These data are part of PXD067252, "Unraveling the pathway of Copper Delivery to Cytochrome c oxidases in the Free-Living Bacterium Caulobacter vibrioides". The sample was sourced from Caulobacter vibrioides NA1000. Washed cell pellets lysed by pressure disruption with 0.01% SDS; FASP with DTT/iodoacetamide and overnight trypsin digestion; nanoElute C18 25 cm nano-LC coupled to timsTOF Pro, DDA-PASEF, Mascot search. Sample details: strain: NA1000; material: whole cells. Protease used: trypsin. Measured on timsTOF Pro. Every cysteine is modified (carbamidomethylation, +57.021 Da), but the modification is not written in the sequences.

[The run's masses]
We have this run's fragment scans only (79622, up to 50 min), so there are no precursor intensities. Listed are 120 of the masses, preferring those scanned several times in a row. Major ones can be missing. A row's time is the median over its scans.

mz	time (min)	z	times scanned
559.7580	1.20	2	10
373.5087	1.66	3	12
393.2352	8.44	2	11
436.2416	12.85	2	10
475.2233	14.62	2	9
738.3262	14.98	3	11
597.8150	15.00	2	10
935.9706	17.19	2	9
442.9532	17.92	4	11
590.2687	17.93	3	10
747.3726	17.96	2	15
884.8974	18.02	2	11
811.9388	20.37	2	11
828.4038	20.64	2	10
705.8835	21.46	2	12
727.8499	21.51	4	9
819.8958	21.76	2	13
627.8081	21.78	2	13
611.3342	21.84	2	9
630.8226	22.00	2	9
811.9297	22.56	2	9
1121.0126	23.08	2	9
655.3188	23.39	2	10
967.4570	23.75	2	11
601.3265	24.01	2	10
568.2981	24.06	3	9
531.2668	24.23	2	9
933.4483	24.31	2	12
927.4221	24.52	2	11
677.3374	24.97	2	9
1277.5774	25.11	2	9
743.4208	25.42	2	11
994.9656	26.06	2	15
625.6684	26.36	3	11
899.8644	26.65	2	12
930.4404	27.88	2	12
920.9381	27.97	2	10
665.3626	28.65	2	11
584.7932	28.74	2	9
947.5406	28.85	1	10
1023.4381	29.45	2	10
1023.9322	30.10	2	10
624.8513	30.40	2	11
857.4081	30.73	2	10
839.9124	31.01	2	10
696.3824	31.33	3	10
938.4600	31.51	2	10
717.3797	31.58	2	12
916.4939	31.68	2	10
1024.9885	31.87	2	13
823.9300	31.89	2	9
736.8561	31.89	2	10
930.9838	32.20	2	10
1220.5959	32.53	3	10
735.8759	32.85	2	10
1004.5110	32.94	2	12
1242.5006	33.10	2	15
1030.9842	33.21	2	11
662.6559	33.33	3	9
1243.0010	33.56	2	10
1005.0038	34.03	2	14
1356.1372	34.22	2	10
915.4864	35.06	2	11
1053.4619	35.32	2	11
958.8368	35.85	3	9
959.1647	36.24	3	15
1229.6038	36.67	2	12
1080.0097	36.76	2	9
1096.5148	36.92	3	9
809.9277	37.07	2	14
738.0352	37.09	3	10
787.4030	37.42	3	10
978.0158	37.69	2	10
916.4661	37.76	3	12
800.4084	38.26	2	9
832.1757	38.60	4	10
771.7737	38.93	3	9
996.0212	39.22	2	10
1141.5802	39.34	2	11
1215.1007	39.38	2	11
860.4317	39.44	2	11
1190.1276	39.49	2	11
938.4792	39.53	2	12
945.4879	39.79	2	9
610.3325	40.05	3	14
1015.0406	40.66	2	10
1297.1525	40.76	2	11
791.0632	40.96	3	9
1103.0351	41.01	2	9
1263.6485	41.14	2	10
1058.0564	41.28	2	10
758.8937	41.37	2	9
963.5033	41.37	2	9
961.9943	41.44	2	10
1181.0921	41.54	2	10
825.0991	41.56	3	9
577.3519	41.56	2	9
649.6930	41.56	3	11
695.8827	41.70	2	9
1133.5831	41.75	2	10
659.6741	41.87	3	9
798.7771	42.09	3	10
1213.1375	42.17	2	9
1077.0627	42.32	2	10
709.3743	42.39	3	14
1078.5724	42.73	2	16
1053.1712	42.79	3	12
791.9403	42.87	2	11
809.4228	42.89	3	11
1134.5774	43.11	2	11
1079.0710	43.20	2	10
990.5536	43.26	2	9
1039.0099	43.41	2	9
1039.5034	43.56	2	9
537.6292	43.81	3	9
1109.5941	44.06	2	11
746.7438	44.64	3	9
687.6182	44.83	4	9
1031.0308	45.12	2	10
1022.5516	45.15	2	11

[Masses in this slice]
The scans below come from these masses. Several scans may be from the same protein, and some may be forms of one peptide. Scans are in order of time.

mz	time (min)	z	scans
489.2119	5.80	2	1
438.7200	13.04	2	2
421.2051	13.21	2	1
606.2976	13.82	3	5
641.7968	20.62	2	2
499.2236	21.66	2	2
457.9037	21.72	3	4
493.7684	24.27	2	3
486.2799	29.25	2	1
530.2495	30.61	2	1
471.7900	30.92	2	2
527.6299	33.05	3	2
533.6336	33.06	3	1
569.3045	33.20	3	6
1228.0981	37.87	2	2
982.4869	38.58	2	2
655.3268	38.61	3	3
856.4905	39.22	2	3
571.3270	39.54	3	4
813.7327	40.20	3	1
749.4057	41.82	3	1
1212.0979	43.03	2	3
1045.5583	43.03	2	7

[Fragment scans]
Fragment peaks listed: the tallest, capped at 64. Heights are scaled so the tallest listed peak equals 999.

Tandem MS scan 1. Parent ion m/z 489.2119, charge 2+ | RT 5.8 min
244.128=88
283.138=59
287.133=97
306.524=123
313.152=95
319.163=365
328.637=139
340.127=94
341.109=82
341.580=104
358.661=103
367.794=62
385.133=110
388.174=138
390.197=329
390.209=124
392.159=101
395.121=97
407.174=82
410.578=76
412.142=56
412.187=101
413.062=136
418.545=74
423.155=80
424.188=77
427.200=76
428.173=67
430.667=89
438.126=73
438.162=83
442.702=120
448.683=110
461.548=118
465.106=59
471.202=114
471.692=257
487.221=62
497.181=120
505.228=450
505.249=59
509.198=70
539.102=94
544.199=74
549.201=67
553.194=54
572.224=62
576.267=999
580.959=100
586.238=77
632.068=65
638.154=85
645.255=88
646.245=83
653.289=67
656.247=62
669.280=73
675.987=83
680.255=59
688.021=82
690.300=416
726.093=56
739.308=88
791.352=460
Assignments: 576.267 = y6, 791.352 = y8, 505.228 = y5, 690.300 = y7, 319.163 = y3, 390.197 = y4, 385.133 = b4-17, 287.133 = internal TNA, 244.128 = y2-18, 487.221 = y5-18
Putative peptide: GETNADAGDK, very high, 99%

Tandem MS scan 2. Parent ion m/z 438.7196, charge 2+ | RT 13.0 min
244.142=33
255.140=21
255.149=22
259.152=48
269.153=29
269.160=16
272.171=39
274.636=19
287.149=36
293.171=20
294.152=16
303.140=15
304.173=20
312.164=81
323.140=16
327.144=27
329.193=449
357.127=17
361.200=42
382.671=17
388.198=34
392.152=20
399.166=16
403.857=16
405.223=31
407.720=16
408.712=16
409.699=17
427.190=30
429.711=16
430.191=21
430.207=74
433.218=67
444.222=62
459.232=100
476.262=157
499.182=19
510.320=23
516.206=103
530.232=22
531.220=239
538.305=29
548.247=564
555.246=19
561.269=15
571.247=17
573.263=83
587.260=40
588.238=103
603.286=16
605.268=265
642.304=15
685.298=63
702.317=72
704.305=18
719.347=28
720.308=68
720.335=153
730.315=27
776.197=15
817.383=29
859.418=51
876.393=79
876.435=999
Assignments: 876.435 = parent, 548.247 = b4, 329.193 = y3, 605.268 = b5, 531.220 = b4-17, 720.335 = y6, 588.238 = b5-17, 573.263 = y5, 312.164 = y3-17, 430.207 = parent-17(2+), 702.317 = b6, 433.218 = b3, 685.298 = b6-17, 444.222 = y4, 587.260 = b5-18, 272.171 = y2, 287.149 = b2-17, 405.223 = a3, 427.190 = y4-17, 530.232 = b4-18, 255.149 = y2-17, 304.173 = b2, 555.246 = y5-18, 429.711 = parent-18(2+), 303.140 = b5(2+)
Putative peptide: RFEDGPR, very high, 99%

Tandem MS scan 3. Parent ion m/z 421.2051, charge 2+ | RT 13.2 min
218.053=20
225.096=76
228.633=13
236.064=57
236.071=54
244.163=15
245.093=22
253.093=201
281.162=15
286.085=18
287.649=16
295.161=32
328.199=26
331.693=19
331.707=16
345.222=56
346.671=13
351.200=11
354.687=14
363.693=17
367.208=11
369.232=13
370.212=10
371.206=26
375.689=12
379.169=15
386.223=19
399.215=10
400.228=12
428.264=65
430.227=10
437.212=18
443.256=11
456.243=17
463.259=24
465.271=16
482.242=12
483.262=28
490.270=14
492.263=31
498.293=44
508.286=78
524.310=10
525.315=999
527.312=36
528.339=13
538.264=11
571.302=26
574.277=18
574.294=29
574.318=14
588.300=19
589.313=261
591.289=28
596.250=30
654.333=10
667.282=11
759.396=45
Assignments: 525.315 = y5-64, 589.313 = y5, 253.093 = b2, 225.096 = a2, 428.264 = y4-64, 345.222 = y3, 295.161 = y5(2+), 492.263 = y4, 596.250 = b5, 328.199 = y3-17, 331.693 = y6-64(2+), 363.693 = y6(2+), 667.282 = b6
Putative peptide: DHPM(ox)VAR, very high, 99%

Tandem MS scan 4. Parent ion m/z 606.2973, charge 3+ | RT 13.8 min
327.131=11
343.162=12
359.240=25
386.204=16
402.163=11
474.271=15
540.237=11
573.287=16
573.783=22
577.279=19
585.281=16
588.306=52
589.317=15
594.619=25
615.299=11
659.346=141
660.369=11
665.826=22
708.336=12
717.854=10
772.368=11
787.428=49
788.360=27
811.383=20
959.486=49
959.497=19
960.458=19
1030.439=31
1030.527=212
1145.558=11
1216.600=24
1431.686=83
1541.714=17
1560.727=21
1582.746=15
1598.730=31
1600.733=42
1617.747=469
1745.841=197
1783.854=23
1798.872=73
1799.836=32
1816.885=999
Assignments: 1816.885 = parent, 1617.747 = y16, 1030.527 = y10, 1745.841 = y17, 659.346 = y6, 1431.686 = y14, 588.306 = y5, 787.428 = y7, 959.486 = y9, 1600.733 = y16-17, 1030.439 = b11, 359.240 = y3, 1216.600 = y12, 573.783 = y11(2+) 13C, 665.826 = y13(2+), 1560.727 = y15, 573.287 = y11(2+), 386.204 = b4, 474.271 = y4, 1145.558 = y11, 402.163 = internal GETN, 772.368 = y15-17(2+), 615.299 = b13(2+)
Putative peptide: AKGETNADAGDKANDAIR, very high, 99%

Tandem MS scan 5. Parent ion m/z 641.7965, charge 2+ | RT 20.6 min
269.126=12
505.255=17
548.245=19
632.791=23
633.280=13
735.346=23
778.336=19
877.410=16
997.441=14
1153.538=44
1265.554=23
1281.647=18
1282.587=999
Assignments: 1282.587 = parent, 1153.538 = y9, 735.346 = y6, 632.791 = parent-18(2+), 548.245 = b4, 778.336 = b6, 505.255 = y4, 877.410 = b7, 997.441 = y8, 633.280 = parent-17(2+), 269.126 = b2-17
Putative peptide: ERFDTEVCAR, very high, 99%

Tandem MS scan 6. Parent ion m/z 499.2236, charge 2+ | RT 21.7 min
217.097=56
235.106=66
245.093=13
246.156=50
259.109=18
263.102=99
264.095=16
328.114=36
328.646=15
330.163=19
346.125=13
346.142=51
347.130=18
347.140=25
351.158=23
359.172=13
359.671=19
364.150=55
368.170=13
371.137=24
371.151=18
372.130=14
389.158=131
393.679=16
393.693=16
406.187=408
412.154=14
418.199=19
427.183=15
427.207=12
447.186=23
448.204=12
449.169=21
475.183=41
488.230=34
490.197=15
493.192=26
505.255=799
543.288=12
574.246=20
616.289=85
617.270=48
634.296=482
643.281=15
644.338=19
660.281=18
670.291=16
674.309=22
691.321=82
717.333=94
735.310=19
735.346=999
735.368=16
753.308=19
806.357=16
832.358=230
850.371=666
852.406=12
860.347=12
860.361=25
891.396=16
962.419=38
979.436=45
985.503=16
Relative to scan 5, this peptide measures about 285.15 Da lighter. The peaks in common include that scan's y4 and y6. Moved by the same mass: scan 5's b4 to 263.102 (b2 here), b6 to 493.192 (b4 here).
Assignments: 735.346 = y6, 505.255 = y4, 850.371 = y7, 634.296 = y5, 406.187 = y3, 832.358 = y7-18, 389.158 = y3-17, 263.102 = b2, 717.333 = y6-18, 616.289 = y5-18, 235.106 = a2, 364.150 = b3, 346.142 = b3-18, 246.156 = y2, 617.270 = y5-17, 475.183 = b4-18, 328.114 = internal DTE-18, 488.230 = y4-17, 493.192 = b4, 574.246 = b5-18, 330.163 = internal TEV, 490.197 = internal TEVC, 245.093 = b2-18, 359.172 = y6-18(2+), 346.125 = internal DTE
Putative peptide: FDTEVCAR, very high, 99%

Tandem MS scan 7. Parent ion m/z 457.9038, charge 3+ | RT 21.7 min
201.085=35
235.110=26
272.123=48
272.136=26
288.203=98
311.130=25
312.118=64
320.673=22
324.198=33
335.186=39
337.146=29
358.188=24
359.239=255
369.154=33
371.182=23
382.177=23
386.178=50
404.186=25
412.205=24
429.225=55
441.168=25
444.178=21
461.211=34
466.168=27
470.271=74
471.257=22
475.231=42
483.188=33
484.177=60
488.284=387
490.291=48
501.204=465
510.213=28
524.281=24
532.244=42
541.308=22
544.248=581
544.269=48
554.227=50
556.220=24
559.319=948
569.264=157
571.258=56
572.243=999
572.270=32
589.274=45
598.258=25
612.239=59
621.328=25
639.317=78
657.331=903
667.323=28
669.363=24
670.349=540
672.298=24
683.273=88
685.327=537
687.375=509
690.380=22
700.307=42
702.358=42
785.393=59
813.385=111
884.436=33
Assignments: 572.243 = b6, 559.319 = y5, 657.331 = a7, 544.248 = a6, 670.349 = y6-17, 685.327 = b7, 687.375 = y6, 501.204 = b5, 488.284 = y4, 359.239 = y3, 813.385 = b8, 288.203 = y2, 470.271 = y4-18, 484.177 = b5-17, 785.393 = a8, 386.178 = b4, 554.227 = b6-18, 272.123 = internal AEA, 335.186 = y6-18(2+), 201.085 = internal AE, 483.188 = b5-18, 369.154 = b4-17, 667.323 = b7-18, 272.136 = internal DR, 669.363 = y6-18, 471.257 = y4-17, 541.308 = y5-18
Putative peptide: GGDRDAIQAEAIR, very high, 99%

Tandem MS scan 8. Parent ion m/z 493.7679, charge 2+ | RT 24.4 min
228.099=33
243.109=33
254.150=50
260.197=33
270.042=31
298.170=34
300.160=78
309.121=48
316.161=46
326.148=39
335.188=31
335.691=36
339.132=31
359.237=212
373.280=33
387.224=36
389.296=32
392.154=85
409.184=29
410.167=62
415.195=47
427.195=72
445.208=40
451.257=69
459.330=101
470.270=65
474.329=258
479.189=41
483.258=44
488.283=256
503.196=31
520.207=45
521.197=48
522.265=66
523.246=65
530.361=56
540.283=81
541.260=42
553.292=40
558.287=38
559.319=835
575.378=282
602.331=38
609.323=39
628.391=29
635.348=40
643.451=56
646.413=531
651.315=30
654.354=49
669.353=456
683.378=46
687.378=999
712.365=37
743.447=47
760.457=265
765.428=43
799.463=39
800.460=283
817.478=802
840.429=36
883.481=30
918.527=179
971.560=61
Compared with scan 7, this peptide measures about 385.17 Da lighter. Recurring here: scan 7's y3, y4, y5 and y6.
Assignments: 687.378 = y6, 559.319 = y5, 800.460 = y7, 488.283 = y4, 359.237 = y3, 470.270 = y4-18, 335.188 = y6-18(2+)
Putative peptide: DAIQAEAIR, very high, 99%

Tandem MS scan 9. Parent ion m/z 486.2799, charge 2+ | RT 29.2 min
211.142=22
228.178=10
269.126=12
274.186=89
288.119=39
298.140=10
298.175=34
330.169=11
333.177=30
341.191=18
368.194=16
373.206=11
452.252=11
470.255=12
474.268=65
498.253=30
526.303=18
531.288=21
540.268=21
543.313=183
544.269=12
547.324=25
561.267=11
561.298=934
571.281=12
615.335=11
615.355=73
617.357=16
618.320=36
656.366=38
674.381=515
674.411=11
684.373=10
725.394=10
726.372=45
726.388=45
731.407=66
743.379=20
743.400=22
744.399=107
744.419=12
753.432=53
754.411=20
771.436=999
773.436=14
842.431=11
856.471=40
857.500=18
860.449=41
Assignments: 771.436 = y7, 561.298 = y5, 674.381 = y6, 274.186 = y2, 474.268 = y4, 288.119 = internal SAE, 656.366 = y6-18, 298.175 = b3, 498.253 = internal PLSAE, 211.142 = internal IP, 754.411 = y7-17, 544.269 = y5-17
Putative peptide: SIPLSAEVR, very high, 99%
Probably mixed in: IEISELNR (2+, m/z 487.27): 531.288 = y4, 618.320 = y5, 731.407 = y6, 860.449 = y7

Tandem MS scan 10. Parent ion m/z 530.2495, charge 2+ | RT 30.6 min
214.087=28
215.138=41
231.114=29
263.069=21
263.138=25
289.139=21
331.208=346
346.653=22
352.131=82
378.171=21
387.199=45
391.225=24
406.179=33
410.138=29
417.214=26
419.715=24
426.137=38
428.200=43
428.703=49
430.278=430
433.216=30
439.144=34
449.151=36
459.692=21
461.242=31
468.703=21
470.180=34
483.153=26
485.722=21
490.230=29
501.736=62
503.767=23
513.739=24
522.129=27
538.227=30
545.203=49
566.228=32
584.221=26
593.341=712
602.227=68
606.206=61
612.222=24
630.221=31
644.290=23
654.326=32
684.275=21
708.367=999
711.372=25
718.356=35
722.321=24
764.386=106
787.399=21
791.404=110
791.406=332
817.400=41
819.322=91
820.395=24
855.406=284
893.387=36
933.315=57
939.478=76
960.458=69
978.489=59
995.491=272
Assignments: 708.367 = y6, 593.341 = y5, 430.278 = y4, 331.208 = y3, 855.406 = y7, 791.404 = y7-64, 352.131 = b3, 602.227 = a5, 501.736 = y8(2+), 428.200 = y7(2+), 449.151 = b4-18, 630.221 = b5, 410.138 = internal FM(ox)D, 263.138 = internal YV, 612.222 = b5-18, 263.069 = internal M(ox)D
Putative peptide: GFM(ox)DYVGVR, very high, 99%

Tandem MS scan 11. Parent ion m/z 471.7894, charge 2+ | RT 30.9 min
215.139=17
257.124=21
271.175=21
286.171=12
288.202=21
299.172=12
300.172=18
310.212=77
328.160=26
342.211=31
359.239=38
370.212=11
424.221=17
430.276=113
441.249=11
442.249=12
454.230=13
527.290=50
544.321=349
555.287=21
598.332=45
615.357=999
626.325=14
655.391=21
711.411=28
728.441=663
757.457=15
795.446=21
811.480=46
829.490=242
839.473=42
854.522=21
Assignments: 615.357 = y6, 728.441 = y7, 544.321 = y5, 829.490 = y8, 430.276 = y4, 310.212 = b3-18, 527.290 = y5-17, 811.480 = y8-18, 598.332 = y6-17, 359.239 = y3, 342.211 = y3-17, 711.411 = y7-17, 328.160 = internal ANAA, 257.124 = internal ANA, 271.175 = y2-17, 288.202 = y2, 215.139 = b2, 299.172 = internal IAN
Putative peptide: LTIANAALR, very high, 99%

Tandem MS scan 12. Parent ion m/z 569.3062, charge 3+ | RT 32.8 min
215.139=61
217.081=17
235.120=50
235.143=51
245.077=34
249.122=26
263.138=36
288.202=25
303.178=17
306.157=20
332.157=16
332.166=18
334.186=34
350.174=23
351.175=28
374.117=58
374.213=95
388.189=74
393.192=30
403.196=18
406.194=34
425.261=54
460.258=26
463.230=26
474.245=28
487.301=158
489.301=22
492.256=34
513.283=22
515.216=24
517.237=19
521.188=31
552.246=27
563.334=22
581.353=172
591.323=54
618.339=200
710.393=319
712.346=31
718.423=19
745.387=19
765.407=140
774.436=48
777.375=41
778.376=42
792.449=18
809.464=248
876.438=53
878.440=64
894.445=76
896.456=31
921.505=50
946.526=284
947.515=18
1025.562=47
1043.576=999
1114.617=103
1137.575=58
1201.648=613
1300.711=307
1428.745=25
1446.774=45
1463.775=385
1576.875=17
Assignments: 1043.576 = y9, 1201.648 = y11, 1463.775 = y13, 710.393 = y6, 1300.711 = y12, 946.526 = y8, 809.464 = y7, 581.353 = y5, 1114.617 = y10, 388.189 = b3-18, 215.139 = a2, 425.261 = y3, 235.143 = internal YV-28, 235.120 = internal PH, 1025.562 = y9-18, 1446.774 = y13-17, 263.138 = internal YV, 406.194 = b3, 334.186 = internal PHV, 393.192 = internal SAPH, 463.230 = internal PHVE, 288.202 = y2, 350.174 = internal YVS, 513.283 = y9-18(2+), 306.157 = internal APH, 792.449 = y7-17, 1576.875 = y14
Putative peptide: EIYVSAPHVEGVHLR, very high, 99%

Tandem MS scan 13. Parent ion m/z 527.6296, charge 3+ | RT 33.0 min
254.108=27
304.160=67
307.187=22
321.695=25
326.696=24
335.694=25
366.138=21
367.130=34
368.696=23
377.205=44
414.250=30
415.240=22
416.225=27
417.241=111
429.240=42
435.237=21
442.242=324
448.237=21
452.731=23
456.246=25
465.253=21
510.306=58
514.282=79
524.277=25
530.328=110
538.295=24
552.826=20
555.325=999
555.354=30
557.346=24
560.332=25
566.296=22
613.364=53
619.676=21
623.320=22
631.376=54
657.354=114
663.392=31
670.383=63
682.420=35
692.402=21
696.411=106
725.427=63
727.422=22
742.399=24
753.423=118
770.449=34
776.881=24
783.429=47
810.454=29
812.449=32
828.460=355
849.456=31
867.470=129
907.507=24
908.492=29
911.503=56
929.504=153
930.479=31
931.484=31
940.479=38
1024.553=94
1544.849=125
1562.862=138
Assignments: 555.325 = b5, 828.460 = y7, 442.242 = b4, 929.504 = y8, 867.470 = b8, 753.423 = b7, 417.241 = y3, 530.328 = y4, 696.411 = y6-18, 304.160 = y2, 725.427 = a7, 911.503 = y8-18, 631.376 = y5, 613.364 = y5-18, 849.456 = b8-18, 810.454 = y7-18, 456.246 = y8-18(2+), 538.295 = b5-17, 326.696 = b6(2+), 368.696 = b7-17(2+), 307.187 = y5-18(2+), 465.253 = y8(2+)
Putative peptide: RVEGLPTNT(-h2o)TLLER, low, 60%; RVEGLPTNTT(-h2o)LLER, very low, 30%
The site of the modification is ambiguous.

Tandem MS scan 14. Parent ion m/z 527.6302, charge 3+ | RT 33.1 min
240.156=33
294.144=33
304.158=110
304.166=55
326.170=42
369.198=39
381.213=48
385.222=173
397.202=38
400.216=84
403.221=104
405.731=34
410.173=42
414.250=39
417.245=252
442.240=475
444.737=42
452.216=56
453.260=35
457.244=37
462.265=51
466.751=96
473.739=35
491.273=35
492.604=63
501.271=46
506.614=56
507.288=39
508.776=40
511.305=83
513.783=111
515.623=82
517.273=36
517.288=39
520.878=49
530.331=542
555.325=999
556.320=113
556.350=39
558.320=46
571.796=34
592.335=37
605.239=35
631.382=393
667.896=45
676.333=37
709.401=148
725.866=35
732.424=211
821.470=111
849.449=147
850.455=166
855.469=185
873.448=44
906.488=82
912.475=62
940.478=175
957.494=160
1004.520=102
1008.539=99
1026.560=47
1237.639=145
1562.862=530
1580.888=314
Assignments: 555.325 = b5, 530.331 = y4, 442.240 = b4, 631.382 = y5, 417.245 = y3, 732.424 = y6, 385.222 = b3, 849.449 = b8, 513.783 = y9(2+), 304.158 = y2, 1008.539 = y9-18, 466.751 = b9-18(2+), 400.216 = y3-17, 912.475 = y8-17, 1026.560 = y9, 517.273 = b10-18(2+)
Putative peptide: RVEGLPT(-h2o)NTTLLER, high, 85%

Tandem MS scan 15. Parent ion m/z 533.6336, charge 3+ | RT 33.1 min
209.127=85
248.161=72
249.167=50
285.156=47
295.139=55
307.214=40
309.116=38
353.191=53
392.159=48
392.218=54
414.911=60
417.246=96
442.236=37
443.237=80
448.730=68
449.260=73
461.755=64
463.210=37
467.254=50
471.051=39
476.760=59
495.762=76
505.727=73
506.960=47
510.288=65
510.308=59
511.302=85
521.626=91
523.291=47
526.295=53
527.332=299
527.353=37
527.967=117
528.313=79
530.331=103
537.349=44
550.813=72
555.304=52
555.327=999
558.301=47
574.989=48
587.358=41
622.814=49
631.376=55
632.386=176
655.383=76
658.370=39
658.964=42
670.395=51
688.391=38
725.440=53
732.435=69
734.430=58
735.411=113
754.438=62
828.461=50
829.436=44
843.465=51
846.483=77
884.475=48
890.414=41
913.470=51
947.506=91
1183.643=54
Relative to scan 14, this peptide measures about 18.01 Da heavier. Shared peaks include scan 14's b4, b5, y3, y4, y5 and y6.
Assignments: 555.327 = b5, 527.332 = a5, 527.967 = parent-17(3+), 735.411 = b7-18, 530.331 = y4, 417.246 = y3, 947.506 = y8, 209.127 = y3(2+), 846.483 = y7, 732.435 = y6, 631.376 = y5, 828.461 = y7-18, 829.436 = y7-17, 442.236 = b4
Putative peptide: RVEGLPTNTTLLER, very high, 99%

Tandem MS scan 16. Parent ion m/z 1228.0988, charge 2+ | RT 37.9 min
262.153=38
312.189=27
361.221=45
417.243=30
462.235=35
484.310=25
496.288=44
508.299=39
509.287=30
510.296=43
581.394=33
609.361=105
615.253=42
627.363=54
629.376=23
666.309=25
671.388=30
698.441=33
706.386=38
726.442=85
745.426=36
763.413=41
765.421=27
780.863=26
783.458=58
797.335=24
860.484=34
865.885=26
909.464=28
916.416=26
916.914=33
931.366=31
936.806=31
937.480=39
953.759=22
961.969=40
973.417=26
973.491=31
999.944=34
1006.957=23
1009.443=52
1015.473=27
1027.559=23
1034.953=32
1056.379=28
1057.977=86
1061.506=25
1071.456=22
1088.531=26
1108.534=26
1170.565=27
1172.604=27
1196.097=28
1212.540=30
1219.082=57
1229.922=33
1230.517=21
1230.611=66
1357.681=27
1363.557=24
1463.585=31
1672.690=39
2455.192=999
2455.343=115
Assignments: 2455.192 = parent, 609.361 = b6-18, 726.442 = b7, 783.458 = b8, 1219.082 = parent-18(2+), 627.363 = b6, 361.221 = y3, 510.296 = b5-18, 763.413 = y7, 262.153 = y2, 706.386 = y6, 1196.097 = parent-64(2+), 1172.604 = b11
Putative peptide: EIIATVVGNQM(ox)VNM(ox)CGPTFVSR, high, 90%

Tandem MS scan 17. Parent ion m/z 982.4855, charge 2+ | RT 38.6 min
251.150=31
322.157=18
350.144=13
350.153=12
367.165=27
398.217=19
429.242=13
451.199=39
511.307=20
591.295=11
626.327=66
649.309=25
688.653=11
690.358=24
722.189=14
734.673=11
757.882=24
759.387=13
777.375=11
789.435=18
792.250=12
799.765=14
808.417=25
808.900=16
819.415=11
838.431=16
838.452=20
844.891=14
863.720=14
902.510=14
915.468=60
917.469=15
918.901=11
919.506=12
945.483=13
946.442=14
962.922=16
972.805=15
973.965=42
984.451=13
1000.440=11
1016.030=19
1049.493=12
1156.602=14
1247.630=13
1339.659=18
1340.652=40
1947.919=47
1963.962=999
Assignments: 1963.962 = parent, 626.327 = b5, 915.468 = y8, 973.965 = parent-17(2+), 251.150 = b2, 511.307 = b4, 398.217 = b3, 1049.493 = b9, 819.415 = b7-18
Putative peptide: HIFLDPNPDPAVSWAER, high, 90%

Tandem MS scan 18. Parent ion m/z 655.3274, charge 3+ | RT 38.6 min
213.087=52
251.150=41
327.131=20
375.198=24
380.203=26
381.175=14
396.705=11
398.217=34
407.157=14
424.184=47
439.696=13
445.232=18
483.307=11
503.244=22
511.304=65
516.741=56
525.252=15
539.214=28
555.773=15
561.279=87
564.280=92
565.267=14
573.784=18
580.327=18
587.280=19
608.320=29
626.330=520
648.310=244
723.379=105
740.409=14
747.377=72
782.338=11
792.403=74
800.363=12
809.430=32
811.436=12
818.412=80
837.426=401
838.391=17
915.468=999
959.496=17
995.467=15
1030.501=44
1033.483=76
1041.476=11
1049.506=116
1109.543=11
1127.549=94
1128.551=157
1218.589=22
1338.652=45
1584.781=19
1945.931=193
Same neutral mass as scan 17, at another charge and at about the same time. Recurring here: scan 17's b2, b3, b4, b5, b9 and y8.
Assignments: 915.468 = y8, 626.330 = b5, 837.426 = b7, 648.310 = y5, 1128.551 = b10-18, 1049.506 = b9, 723.379 = b6, 1127.549 = y10, 564.280 = y10(2+), 561.279 = y4, 818.412 = y7, 747.377 = y6, 511.304 = b4, 516.741 = b9-17(2+), 213.087 = internal DP, 424.184 = internal DPNP, 1338.652 = y12, 1030.501 = y9, 251.150 = b2, 398.217 = b3, 809.430 = a7, 608.320 = b5-18, 380.203 = b3-18, 375.198 = y3, 327.131 = internal DPN, 573.784 = b10(2+), 555.773 = y10-17(2+), 525.252 = b9(2+), 565.267 = b10-17(2+), 381.175 = internal PDPA, 1109.543 = y10-18, 483.307 = a4
Putative peptide: HIFLDPNPDPAVSWAER, very high, 99%

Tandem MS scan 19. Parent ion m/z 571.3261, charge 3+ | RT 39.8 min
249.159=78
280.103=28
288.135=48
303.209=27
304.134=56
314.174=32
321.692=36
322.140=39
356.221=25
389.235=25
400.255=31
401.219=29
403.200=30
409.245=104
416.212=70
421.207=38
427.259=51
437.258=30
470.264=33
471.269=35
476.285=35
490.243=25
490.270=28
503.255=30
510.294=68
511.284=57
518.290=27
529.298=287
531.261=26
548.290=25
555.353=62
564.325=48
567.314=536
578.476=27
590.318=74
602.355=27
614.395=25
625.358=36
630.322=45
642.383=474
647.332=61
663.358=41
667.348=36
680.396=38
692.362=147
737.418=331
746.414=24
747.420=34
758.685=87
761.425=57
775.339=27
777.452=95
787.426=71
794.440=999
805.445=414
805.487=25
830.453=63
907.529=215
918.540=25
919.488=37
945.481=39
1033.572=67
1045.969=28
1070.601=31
Assignments: 794.440 = y8, 567.314 = y5, 642.383 = b6, 805.445 = b7, 737.418 = y7, 529.298 = b5, 907.529 = y9, 409.245 = y3, 777.452 = a7, 787.426 = b7-18, 416.212 = b4, 510.294 = y4, 511.284 = b5-18, 427.259 = internal AELL, 564.325 = b11-18(2+), 322.140 = internal GTY, 421.207 = internal GTYV, 680.396 = y6, 625.358 = b6-17, 321.692 = b6(2+), 314.174 = internal AEL, 1070.601 = y10, 356.221 = internal ELL, 918.540 = b8
Putative peptide: SKAELLYLGGIGTYVK, very high, 99%
Probably mixed in: TWIFKGEVLEHDPMALDKR (4+, m/z 572.05): 288.135 = b2, 401.219 = b3, 548.290 = b4, 830.453 = y7, 945.481 = y8

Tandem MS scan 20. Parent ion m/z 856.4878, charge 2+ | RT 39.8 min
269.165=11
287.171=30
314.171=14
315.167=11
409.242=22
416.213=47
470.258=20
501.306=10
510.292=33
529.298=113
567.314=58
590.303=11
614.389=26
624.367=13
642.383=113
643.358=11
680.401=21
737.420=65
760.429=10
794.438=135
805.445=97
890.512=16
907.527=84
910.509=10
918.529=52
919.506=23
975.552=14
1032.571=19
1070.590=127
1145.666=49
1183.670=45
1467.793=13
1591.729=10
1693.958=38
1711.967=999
The same neutral mass as scan 19, in a different charge state and at about the same time. Recurring here: scan 19's y3, y4, y5, y6, y7, y8, y9 and y10.
Assignments: 1711.967 = parent, 794.438 = y8, 1070.590 = y10, 642.383 = b6, 529.298 = b5, 805.445 = b7, 907.527 = y9, 737.420 = y7, 567.314 = y5, 918.529 = b8, 1145.666 = b11, 416.213 = b4, 1183.670 = y11, 510.292 = y4, 287.171 = b3, 614.389 = a6, 409.242 = y3, 680.401 = y6, 1032.571 = b10, 975.552 = b9, 314.171 = internal AEL, 624.367 = b6-18, 643.358 = b13-18(2+), 501.306 = a5
Putative peptide: SKAELLYLGGIGTYVK, very high, 99%

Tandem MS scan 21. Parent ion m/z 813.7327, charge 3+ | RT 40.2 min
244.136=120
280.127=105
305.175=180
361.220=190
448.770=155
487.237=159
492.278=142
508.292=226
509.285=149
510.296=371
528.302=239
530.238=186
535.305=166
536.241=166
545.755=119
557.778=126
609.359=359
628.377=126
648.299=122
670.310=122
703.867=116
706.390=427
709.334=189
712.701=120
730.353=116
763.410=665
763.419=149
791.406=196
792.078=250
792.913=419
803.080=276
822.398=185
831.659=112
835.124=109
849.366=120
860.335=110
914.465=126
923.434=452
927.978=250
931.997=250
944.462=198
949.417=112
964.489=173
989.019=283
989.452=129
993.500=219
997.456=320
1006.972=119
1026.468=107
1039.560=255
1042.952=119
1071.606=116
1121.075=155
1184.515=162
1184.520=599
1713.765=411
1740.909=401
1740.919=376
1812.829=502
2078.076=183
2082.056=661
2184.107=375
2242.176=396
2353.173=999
Relative to scan 16, this peptide measures about 16.01 Da lighter. Recurring here: scan 16's y3, y6 and y7.
Assignments: 763.410 = y7, 1184.520 = y10, 1812.829 = y16, 923.434 = y8, 706.390 = y6, 1713.765 = y15, 510.296 = b5-18, 609.359 = b6-18, 528.302 = b5, 508.292 = y4, 361.220 = y3, 305.175 = y5(2+), 1006.972 = y18(2+)
Putative peptide: EIIATVVGNQMVNM(ox)CGPTFVSR, very high, 98%

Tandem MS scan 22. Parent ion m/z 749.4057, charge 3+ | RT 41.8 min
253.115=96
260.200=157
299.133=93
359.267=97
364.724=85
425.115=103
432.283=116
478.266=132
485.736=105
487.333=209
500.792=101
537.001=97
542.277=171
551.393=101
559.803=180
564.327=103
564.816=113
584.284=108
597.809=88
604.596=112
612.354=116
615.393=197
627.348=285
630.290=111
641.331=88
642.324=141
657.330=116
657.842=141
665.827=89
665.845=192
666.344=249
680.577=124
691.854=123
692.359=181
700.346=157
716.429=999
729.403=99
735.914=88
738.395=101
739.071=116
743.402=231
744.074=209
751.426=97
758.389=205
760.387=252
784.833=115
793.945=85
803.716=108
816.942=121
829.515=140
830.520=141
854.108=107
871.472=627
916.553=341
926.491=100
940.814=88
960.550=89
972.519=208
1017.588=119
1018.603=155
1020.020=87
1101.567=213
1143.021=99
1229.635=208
Assignments: 716.429 = y6, 871.472 = b7, 916.553 = y8, 627.348 = b5, 666.344 = b11(2+) 13C, 743.402 = parent-18(3+), 1101.567 = b9, 487.333 = y4, 972.519 = b8, 1229.635 = b10, 758.389 = b6, 615.393 = y5, 665.845 = b11(2+), 542.277 = b9-18(2+), 260.200 = y2, 700.346 = b12-18(2+), 830.520 = y7 13C, 829.515 = y7, 1017.588 = y9, 657.330 = b11-17(2+), 564.816 = y10-17(2+), 564.327 = y10-18(2+), 500.792 = y9-17(2+), 359.267 = y3, 735.914 = y13-18(2+)
Putative peptide: RLIEDMLTEQTSITQQVLK, very high, 99%

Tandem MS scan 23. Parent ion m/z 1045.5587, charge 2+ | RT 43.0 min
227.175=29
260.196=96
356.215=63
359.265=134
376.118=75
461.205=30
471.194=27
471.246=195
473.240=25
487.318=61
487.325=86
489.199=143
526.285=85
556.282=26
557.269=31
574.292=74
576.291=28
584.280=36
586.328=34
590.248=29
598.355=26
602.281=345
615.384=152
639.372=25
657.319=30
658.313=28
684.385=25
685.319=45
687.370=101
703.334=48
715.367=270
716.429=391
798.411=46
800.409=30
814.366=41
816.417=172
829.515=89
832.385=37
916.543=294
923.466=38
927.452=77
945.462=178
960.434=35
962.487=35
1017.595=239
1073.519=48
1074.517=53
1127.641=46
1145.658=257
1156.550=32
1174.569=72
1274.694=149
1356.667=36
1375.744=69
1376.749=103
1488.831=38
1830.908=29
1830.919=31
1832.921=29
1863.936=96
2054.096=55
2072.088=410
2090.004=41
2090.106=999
Relative to scan 22, the neutral mass is about 156.09 Da lighter. Shared peaks include scan 22's y2, y3, y4, y5, y6, y7, y8 and y9. Shifted by that mass: scan 22's b5 to 471.246 (b4 here), b6 to 602.281 (b5 here), b7 to 715.367 (b6 here), b8 to 816.417 (b7 here), b9 to 945.462 (b8 here).
Assignments: 2090.106 = parent, 716.429 = y6, 602.281 = b5, 916.543 = y8, 715.367 = b6, 1145.658 = y10, 1017.595 = y9, 471.246 = b4, 945.462 = b8, 816.417 = b7, 615.384 = y5, 1274.694 = y11, 489.199 = internal IEDM, 359.265 = y3, 1376.749 = y12 13C, 687.370 = a6, 260.196 = y2, 1863.936 = y16, 829.515 = y7, 487.325 = y4, 927.452 = b8-18, 376.118 = internal EDM, 574.292 = a5, 1174.569 = b10, 1375.744 = y12, 356.215 = b3, 1074.517 = b9 13C, 1073.519 = b9, 798.411 = b7-18, 1127.641 = y10-18, 923.466 = y16-18(2+), 1488.831 = y13, 1356.667 = b12-18, 584.280 = b5-18, 1156.550 = b10-18, 1830.919 = b16, 461.205 = internal DMLT, 227.175 = b2, 598.355 = y5-17
Putative peptide: LIEDMLTEQTSITQQVLK, very high, 99%

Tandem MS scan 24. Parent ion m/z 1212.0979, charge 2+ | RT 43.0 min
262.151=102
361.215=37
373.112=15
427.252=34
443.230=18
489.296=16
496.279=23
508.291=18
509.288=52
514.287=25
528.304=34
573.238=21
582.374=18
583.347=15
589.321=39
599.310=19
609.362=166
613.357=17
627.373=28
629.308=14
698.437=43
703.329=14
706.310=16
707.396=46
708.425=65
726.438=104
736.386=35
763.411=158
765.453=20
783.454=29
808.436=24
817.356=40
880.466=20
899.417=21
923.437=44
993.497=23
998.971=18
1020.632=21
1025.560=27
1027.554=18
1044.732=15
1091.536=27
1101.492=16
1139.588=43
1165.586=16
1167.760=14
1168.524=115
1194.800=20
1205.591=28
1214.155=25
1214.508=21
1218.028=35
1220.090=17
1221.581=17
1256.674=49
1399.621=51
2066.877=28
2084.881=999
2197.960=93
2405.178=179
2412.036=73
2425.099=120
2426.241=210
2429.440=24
Against scan 21, this peptide measures about 16.00 Da lighter. Shared peaks include that scan's b5, y3, y4, y7 and y8. Shifted by that mass, divided by the ion's charge: scan 21's y10 to 1168.524, y18(2+) to 998.971.
Assignments: 609.362 = b6-18, 763.411 = y7, 1168.524 = y10, 726.438 = b7, 262.151 = y2, 708.425 = b7-18, 923.437 = y8, 1139.588 = b11-17, 361.215 = y3, 427.252 = b4, 528.304 = b5, 783.454 = b8, 627.373 = b6, 1025.560 = b10, 765.453 = b8-18, 880.466 = b9-17, 508.291 = y4, 998.971 = y18(2+)
Putative peptide: EIIATVVGNQMVNMCGPTFVSR, very high, 99%

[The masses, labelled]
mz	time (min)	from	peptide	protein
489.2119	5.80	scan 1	GETNADAGDK	gdhZ
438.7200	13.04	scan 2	RFEDGPR	gdhZ
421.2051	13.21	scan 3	DHPM(ox)VAR	gdhZ
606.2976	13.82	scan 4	AKGETNADAGDKANDAIR	gdhZ
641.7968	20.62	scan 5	ERFDTEVCAR	gdhZ
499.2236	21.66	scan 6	FDTEVCAR	gdhZ
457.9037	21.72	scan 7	GGDRDAIQAEAIR	gdhZ
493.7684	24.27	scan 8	DAIQAEAIR	gdhZ
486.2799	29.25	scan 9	SIPLSAEVR	gdhZ
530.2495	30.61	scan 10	GFM(ox)DYVGVR	gdhZ
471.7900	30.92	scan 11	LTIANAALR	gdhZ
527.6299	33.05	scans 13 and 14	RVEGLPT(-h2o)NTTLLER	gdhZ
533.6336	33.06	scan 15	RVEGLPTNTTLLER	gdhZ
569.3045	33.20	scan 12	EIYVSAPHVEGVHLR	gdhZ
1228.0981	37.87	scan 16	EIIATVVGNQM(ox)VNM(ox)CGPTFVSR	gdhZ
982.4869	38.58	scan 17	HIFLDPNPDPAVSWAER	gdhZ
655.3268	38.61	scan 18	HIFLDPNPDPAVSWAER	gdhZ
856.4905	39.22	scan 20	SKAELLYLGGIGTYVK	gdhZ
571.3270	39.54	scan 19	SKAELLYLGGIGTYVK	gdhZ
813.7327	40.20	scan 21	EIIATVVGNQMVNM(ox)CGPTFVSR	gdhZ
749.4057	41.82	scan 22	RLIEDMLTEQTSITQQVLK	gdhZ
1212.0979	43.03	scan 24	EIIATVVGNQMVNMCGPTFVSR	gdhZ
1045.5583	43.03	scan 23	LIEDMLTEQTSITQQVLK	gdhZ

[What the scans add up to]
- Scans 1, 2, 3, 4, 5, 6, 7, 8, 9, 10, 11, 12, 13, 14, 15, 16, 17, 18, 19, 20, 21, 22, 23 and 24: 18 peptides of NAD-specific glutamate dehydrogenase GdhZ (gdhZ, A0A0H3C571). These scans cover residues 288-296, 410-419, 542-548, 679-685, 781-795, 848-860, 1001-1017, 1049-1057, 1079-1112, 1240-1253, 1318-1339, 1524-1542 and 1593-1601 of its 1607 residues.